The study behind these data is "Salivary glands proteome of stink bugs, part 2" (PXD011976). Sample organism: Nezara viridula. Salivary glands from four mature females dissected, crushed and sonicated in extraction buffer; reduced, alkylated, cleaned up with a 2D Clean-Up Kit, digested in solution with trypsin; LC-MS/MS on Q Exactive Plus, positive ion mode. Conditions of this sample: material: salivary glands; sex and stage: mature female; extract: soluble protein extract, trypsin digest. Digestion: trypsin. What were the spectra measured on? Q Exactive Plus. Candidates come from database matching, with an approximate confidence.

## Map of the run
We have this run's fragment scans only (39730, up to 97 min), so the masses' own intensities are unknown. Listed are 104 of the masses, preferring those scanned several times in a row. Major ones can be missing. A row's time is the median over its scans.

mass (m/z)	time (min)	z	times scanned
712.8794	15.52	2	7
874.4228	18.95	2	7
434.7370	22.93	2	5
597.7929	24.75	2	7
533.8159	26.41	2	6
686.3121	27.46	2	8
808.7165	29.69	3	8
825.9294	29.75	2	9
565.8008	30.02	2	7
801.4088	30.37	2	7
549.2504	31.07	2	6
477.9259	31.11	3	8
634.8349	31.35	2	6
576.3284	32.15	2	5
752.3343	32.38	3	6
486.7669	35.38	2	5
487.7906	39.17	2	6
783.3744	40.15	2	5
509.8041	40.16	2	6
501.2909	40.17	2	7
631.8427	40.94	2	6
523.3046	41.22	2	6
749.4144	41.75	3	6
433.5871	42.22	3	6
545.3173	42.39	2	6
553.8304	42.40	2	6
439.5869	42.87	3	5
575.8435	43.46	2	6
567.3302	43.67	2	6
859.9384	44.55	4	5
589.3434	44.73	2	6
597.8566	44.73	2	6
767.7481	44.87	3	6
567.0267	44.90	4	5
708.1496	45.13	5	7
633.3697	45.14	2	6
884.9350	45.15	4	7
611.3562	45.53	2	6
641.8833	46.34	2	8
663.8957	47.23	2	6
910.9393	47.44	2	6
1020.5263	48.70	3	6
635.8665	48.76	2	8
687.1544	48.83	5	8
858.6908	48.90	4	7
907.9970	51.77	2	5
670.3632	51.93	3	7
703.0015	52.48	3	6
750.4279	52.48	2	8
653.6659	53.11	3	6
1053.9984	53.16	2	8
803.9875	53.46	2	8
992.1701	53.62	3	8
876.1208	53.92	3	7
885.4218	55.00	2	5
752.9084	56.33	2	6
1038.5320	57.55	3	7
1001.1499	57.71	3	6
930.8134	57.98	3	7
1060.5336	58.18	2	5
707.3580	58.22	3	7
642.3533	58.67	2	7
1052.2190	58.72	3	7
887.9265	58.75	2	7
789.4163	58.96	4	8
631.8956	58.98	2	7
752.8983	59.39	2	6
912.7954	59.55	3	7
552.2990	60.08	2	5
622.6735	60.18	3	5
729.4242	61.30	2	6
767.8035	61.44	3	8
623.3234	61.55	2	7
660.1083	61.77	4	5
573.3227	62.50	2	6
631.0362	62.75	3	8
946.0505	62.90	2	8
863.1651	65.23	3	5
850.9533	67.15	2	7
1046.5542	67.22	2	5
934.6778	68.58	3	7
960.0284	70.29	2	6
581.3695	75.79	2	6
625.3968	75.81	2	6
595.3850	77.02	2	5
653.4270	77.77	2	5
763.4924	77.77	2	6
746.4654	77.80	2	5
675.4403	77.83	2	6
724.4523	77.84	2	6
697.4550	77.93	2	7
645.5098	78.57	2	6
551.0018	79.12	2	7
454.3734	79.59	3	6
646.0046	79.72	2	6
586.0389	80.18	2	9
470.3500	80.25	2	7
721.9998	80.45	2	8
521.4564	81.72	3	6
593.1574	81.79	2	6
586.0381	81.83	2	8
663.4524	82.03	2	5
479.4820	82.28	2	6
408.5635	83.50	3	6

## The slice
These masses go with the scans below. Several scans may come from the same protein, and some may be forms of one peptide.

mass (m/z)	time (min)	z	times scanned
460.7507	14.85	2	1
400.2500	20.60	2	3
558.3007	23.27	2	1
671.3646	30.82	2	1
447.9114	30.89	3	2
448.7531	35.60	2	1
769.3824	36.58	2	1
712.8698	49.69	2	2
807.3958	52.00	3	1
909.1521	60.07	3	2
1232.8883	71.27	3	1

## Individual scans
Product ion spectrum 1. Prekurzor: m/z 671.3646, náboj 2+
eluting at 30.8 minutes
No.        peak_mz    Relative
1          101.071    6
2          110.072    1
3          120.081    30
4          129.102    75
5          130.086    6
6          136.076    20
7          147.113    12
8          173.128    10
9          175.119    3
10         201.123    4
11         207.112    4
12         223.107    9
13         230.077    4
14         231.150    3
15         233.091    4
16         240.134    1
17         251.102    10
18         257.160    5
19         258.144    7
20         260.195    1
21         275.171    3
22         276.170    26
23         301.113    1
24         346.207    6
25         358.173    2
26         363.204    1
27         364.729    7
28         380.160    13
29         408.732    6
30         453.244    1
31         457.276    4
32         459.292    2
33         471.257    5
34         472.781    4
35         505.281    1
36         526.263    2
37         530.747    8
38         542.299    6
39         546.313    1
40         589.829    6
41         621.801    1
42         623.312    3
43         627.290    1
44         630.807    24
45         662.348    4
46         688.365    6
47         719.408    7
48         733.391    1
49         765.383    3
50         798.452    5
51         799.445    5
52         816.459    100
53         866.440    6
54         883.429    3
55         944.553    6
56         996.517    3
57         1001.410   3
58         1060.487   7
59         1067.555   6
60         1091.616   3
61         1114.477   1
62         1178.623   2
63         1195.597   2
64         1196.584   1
Peak annotations: no ion series assigned
Rank 1: not identified

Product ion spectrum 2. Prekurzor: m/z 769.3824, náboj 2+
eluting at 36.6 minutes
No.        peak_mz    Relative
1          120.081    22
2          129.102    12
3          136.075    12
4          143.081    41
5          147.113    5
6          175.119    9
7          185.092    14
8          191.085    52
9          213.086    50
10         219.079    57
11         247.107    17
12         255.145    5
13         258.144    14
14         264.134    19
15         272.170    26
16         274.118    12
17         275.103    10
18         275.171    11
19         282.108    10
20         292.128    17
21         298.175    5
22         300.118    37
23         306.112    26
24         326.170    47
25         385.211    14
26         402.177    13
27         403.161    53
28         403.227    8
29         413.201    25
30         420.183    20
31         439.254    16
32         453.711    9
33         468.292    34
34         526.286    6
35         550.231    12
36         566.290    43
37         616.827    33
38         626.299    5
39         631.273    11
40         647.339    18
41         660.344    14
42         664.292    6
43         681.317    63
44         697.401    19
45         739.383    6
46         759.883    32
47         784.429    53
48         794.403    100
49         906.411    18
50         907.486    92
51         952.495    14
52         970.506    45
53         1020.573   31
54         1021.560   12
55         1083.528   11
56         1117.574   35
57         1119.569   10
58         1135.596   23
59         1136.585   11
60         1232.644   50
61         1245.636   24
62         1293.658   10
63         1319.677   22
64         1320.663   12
Peak annotations:
129.102 y1-18
136.075 imm(Y)
147.113 y1
185.092 int SP
191.085 a2
213.086 int PD
219.079 b2
258.144 y2-17
264.134 int YQ-28
275.171 y2
282.108 int SPD-18
292.128 int YQ
300.118 int SPD
306.112 b3
326.170 int PDI
403.161 b4
403.227 y3
413.201 int SPDI
420.183 int YQQ
439.254 int PDII
566.290 y4
616.827 y10^2
631.273 b6
660.344 y11^2
664.292 y5-17
681.317 y5
794.403 y6
907.486 y7
1020.573 y8
1117.574 y9-18
1135.596 y9
1232.644 y10
1319.677 y11
Rank 1: SMSPDIIIDYQQK (99%)

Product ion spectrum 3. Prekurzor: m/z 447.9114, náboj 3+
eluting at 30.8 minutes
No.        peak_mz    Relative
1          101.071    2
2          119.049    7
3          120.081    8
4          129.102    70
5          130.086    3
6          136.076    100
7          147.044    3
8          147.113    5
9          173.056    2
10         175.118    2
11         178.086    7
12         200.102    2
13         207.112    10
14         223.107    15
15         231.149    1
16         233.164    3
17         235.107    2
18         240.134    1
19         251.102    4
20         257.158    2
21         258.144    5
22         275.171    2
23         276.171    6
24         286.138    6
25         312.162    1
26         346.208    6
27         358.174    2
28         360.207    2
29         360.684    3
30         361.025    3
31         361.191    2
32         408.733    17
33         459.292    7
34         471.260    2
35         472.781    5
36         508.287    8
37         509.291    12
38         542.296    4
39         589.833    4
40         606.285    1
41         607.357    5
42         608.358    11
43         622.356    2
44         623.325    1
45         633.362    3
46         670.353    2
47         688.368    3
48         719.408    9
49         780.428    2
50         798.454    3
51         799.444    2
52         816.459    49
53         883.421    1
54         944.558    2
Peak annotations: no ion series assigned
Rank 1: no peptide assigned

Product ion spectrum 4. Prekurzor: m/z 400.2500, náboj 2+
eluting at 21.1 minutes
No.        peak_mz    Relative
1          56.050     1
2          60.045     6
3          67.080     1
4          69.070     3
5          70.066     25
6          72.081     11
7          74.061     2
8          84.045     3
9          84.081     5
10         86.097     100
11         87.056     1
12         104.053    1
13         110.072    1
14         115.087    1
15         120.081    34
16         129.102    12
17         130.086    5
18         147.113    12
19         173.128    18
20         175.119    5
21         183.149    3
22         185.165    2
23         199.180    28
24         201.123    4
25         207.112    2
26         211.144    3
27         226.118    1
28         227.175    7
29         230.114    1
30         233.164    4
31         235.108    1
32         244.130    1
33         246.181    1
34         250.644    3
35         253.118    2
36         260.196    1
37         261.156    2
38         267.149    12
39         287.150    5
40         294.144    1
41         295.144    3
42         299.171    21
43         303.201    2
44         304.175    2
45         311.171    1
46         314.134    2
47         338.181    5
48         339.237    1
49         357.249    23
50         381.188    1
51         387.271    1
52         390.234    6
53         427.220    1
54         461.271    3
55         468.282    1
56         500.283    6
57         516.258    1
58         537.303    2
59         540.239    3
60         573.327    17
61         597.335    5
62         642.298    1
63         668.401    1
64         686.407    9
Peak annotations:
60.045 imm(S)
70.066 imm(P)
84.045 imm(E-18)
84.081 imm(K-17)
86.097 imm(L/I)
129.102 y1-18
130.086 y1-17
147.113 y1
173.128 int LS-28
183.149 int PL-28
199.180 a2
201.123 int LS
211.144 int PL
227.175 b2
260.196 y2
314.134 int SEP
339.237 y3-18
357.249 y3
427.220 int LSEP
468.282 y4-18
573.327 y5
668.401 y6-18
686.407 y6
Rank 1: ILSEPLK (95%)

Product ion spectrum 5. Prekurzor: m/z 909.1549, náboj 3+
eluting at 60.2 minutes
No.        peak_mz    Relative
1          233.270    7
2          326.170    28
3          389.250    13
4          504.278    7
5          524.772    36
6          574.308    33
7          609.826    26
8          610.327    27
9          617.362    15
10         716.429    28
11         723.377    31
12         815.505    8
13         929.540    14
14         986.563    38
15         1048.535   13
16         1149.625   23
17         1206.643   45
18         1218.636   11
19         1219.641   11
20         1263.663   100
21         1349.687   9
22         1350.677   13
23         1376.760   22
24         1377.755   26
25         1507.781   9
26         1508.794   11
Peak annotations:
326.170 int PLD
389.250 y3
504.278 y4
524.772 b10^2
574.308 b11^2
609.826 b12^2
610.327 b12^2+i
617.362 y5
716.429 y6
723.377 b7
815.505 y7
929.540 y8
986.563 y9
1048.535 b10
1149.625 y10
1206.643 y11
1218.636 b12
1219.641 b12+i
1263.663 y12
1349.687 b13
1376.760 y13
1377.755 y13+i
1507.781 y14
1508.794 y14+i
Rank 1: IHATSVNPLDVAMIGGYGNVVLDTLR (90%)

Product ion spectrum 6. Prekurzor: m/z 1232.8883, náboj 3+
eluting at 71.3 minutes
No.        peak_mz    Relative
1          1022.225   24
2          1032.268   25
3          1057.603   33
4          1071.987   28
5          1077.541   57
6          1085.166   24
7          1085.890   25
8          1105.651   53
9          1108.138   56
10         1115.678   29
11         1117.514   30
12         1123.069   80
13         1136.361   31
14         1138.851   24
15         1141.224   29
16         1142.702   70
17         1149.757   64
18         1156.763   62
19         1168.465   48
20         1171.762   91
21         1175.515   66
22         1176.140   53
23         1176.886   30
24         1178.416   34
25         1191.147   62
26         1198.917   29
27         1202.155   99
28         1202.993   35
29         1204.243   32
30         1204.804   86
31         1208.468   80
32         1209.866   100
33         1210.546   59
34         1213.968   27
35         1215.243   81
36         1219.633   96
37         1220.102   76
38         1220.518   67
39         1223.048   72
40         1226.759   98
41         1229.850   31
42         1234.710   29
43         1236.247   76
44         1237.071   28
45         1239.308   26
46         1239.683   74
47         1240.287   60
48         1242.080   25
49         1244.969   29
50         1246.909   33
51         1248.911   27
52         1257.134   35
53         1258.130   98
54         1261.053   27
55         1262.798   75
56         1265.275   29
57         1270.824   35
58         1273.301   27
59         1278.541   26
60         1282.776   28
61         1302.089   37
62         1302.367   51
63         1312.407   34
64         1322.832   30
Peak annotations: no ion series assigned
Rank 1: no reliable match

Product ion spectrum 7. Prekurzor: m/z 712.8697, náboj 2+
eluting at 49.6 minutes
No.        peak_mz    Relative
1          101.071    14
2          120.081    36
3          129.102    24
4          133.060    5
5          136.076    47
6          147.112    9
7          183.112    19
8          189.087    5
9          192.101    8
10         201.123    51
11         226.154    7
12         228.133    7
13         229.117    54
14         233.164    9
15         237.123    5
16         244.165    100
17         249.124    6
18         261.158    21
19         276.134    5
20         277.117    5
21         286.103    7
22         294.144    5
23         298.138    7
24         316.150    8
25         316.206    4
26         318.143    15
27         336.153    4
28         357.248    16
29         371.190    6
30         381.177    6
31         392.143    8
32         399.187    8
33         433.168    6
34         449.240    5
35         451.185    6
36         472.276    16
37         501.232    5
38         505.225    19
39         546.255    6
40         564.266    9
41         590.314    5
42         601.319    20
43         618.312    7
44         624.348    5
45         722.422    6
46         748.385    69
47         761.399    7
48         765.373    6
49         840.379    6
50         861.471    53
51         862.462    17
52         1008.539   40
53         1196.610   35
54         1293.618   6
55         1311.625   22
Peak annotations:
120.081 imm(F)
129.102 y1-18
147.112 y1
189.087 int ST
201.123 a2
226.154 y2-18
229.117 b2
233.164 int FL-28
244.165 y2
249.124 int TF
261.158 int FL
277.117 int FE
298.138 b3-18
316.150 b3
318.143 int STF-18
336.153 int STF
357.248 y3
392.143 int FED
399.187 b4-18
449.240 int STFL
472.276 y4
505.225 int LFED
546.255 b5-18
564.266 b5
601.319 y5
748.385 y6
861.471 y7
1008.539 y8
1196.610 y10
Rank 1: IDSTFLFEDIPK (99%)

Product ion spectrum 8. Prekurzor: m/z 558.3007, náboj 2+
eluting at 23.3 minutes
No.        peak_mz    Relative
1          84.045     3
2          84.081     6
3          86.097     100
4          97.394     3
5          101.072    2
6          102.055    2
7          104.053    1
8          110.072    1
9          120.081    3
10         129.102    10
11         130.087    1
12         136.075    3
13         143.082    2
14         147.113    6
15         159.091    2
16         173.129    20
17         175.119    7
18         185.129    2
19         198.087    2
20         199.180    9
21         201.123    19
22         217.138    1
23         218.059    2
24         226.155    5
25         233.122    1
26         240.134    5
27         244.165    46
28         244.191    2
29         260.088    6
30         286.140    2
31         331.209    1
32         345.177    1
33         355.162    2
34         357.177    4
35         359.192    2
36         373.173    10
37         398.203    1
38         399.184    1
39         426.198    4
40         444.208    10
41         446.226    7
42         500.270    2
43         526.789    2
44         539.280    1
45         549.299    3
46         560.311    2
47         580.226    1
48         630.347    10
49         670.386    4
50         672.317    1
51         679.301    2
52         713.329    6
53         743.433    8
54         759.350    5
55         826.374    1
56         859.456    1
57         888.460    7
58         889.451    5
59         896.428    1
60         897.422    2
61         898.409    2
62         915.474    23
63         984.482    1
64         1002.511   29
Peak annotations:
84.081 imm(K-17)
86.097 imm(L/I)
129.102 y1-18
130.087 y1-17
147.113 y1
173.129 a2
185.129 int LA
201.123 b2
226.155 y2-18
240.134 b3-18
244.165 y2
260.088 int SGD
286.140 int GDL
345.177 a4
355.162 b4-18
357.177 int GDLA
359.192 y3
373.173 b4
446.226 y4
539.280 b6-18
549.299 prec-18^2
630.347 y6
743.433 y7
915.474 y9
1002.511 y10
Rank 1: ISGDLAISDPK (99%)

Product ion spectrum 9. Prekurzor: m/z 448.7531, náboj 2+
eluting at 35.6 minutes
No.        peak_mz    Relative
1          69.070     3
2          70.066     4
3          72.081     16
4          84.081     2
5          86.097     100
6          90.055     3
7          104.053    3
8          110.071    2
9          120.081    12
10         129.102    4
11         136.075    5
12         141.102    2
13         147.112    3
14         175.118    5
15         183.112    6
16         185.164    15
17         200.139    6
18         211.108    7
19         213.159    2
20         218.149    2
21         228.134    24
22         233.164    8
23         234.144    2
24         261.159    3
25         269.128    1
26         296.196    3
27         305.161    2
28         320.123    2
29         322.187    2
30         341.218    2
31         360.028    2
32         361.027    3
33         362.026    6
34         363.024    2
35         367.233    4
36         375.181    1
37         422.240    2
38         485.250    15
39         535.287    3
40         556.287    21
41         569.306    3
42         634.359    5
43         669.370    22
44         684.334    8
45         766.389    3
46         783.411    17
Peak annotations:
86.097 imm(L/I)
120.081 imm(F)
136.075 imm(Y)
175.118 y1
200.139 a2
211.108 b2-17
228.134 b2
305.161 y2-17
322.187 y2
341.218 b3
485.250 y3
556.287 y4
669.370 y5
766.389 y6-17
783.411 y6
Rank 1: INLAYFR (99%)

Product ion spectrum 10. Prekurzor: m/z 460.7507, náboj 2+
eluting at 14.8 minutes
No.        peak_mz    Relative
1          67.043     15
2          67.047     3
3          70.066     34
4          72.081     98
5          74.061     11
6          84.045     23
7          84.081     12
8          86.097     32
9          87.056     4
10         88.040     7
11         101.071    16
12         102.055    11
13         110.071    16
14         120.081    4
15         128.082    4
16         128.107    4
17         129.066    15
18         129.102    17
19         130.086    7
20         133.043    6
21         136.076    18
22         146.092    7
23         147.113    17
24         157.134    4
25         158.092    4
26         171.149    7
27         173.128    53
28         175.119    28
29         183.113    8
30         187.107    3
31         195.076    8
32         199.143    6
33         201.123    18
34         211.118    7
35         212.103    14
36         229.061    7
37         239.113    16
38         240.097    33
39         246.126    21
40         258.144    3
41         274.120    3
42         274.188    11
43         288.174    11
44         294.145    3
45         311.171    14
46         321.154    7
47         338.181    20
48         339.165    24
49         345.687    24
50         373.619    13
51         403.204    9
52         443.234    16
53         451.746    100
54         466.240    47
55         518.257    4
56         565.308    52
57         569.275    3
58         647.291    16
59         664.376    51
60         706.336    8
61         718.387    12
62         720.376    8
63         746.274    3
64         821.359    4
Peak annotations:
72.081 imm(V)
84.045 imm(Q-17)
101.071 a1
136.076 imm(Y)
158.092 y1-17
171.149 int VV-28
175.119 y1
199.143 int VV
239.113 b2-18
240.097 b2-17
321.154 y2-17
338.181 y2
339.165 b3-17
451.746 prec-18^2
466.240 y3
565.308 y4
664.376 y5
Rank 1: QQVVQYR (99%)

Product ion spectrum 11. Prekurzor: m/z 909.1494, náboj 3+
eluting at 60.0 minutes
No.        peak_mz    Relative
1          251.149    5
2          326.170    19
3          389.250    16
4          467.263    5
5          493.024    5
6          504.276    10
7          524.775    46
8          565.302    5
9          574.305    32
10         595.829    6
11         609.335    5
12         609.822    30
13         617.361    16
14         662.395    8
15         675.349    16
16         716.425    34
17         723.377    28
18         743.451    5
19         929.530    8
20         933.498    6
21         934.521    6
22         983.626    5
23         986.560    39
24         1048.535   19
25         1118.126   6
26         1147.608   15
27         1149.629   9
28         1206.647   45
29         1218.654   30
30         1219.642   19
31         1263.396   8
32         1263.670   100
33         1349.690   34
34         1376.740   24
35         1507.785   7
The same precursor as scan 5 and at about the same time. The peaks in common include scan 5's y6, y8, y9, y10, y11, y12, y13 and y14.
Peak annotations:
251.149 b2
326.170 int PLD
389.250 y3
467.263 b9^2
504.276 y4
524.775 b10^2
565.302 b11-18^2
574.305 b11^2
609.335 b6
609.822 b12^2
617.361 y5
675.349 b13^2
716.425 y6
723.377 b7
929.530 y8
933.498 b9
986.560 y9
1048.535 b10
1147.608 b11
1149.629 y10
1206.647 y11
1218.654 b12
1219.642 b24^2
1263.670 y12
1349.690 b13
1376.740 y13
1507.785 y14
Rank 1: IHATSVNPLDVAMIGGYGNVVLDTLR (99%)

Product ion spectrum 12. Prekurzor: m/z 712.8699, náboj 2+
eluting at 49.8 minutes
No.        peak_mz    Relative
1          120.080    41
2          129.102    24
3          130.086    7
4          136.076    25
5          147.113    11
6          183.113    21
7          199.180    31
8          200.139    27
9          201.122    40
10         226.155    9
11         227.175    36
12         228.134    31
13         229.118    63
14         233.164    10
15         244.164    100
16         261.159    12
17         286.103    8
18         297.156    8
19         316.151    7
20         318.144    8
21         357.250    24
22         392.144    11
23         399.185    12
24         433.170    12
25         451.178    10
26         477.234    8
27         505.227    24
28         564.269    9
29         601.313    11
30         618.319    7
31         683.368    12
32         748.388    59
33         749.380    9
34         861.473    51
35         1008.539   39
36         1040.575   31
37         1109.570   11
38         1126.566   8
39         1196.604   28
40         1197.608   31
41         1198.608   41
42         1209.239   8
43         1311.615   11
The same precursor as scan 7 and at about the same time. Shared peaks include scan 7's y1, y2, y3, y5, y6, y7, y8 and y10.
Peak annotations:
120.080 imm(F)
129.102 y1-18
130.086 y1-17
147.113 y1
201.122 a2
226.155 y2-18
229.118 b2
233.164 int FL-28
244.164 y2
261.159 int FL
316.151 b3
357.250 y3
392.144 int FED
399.185 b4-18
451.178 int DSTF
505.227 int LFED
564.269 b5
601.313 y5
748.388 y6
861.473 y7
1008.539 y8
1109.570 y9
1196.604 y10
1197.608 y10+i
1198.608 y10+2i
Rank 1: IDSTFLFEDIPK (99%)

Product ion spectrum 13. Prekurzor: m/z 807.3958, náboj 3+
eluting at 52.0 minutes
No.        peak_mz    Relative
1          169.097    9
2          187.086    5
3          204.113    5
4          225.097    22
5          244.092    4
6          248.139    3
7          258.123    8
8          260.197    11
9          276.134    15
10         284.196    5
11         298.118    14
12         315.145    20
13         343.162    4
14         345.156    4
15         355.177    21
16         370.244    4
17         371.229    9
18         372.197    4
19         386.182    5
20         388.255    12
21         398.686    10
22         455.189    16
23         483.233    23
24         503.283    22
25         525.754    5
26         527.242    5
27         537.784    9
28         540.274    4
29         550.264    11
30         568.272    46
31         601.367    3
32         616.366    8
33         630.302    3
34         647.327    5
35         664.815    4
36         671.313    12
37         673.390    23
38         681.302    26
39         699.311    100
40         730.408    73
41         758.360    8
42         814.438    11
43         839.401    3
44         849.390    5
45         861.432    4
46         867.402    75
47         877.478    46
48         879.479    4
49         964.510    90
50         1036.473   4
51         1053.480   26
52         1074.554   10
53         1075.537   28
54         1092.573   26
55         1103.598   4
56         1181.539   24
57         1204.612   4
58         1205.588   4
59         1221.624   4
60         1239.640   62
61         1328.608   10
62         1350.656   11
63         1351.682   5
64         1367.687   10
Peak annotations:
169.097 int PA
225.097 b2
244.092 int DQ
248.139 int QF-28
258.123 int AW
260.197 y2
276.134 int QF
315.145 int WQ
343.162 int GGLD
355.177 int PAW
370.244 y3-18
371.229 y3-17
386.182 int AWQ
388.255 y3
398.686 b7^2
455.189 b4
483.233 int PAWQ
503.283 y4
527.242 b9^2
537.784 y10-18^2
540.274 a5
550.264 b5-18
568.272 b5
616.366 y5
630.302 int PAWQF
664.815 b11^2
671.313 a6
673.390 y6
681.302 b6-18
699.311 b6
730.408 y7
758.360 int PAWQFQ
839.401 a8
849.390 b8-18
861.432 y15^2
867.402 b8
877.478 y8
964.510 y9
1053.480 b9
1074.554 y10-18
1075.537 y10-17
1092.573 y10
1181.539 b10
1221.624 y11-18
1239.640 y11
1328.608 b11
1350.656 y12-17
1367.687 y12
Rank 1: SHTELMPAWQFQSFGGLDQLK (99%)

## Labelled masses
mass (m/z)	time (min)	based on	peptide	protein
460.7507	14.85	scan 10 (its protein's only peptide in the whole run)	QQVVQYR	Protein rogdi (A0A9P0HLQ3) (rests on one peptide)
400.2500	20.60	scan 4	ILSEPLK	Enoyl reductase (ER) domain-containing protein (A0A9P0GXR1)
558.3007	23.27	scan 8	ISGDLAISDPK	Enoyl reductase (ER) domain-containing protein (A0A9P0GXR1)
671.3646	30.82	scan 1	no label	-
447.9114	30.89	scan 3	no label	-
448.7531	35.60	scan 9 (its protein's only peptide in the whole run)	INLAYFR	Uncharacterized protein (A0A9P0MPB3) (rests on one peptide)
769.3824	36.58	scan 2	SMSPDIIIDYQQK	Enoyl reductase (ER) domain-containing protein (A0A9P0GXR1)
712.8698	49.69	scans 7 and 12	IDSTFLFEDIPK	Enoyl reductase (ER) domain-containing protein (A0A9P0GXR1)
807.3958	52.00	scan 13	SHTELMPAWQFQSFGGLDQLK	Enoyl reductase (ER) domain-containing protein (A0A9P0GXR1)
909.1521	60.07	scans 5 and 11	IHATSVNPLDVAMIGGYGNVVLDTLR	Enoyl reductase (ER) domain-containing protein (A0A9P0GXR1)
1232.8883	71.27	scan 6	no label	-

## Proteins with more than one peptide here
- Scans 2, 4, 5, 7, 8, 11, 12 and 13: 6 peptides of Enoyl reductase (ER) domain-containing protein (NEZAVI_LOCUS2658, A0A9P0GXR1). These scans cover residues 15-42, 61-86, 177-187, 229-241 and 351-362 of its 383 residues.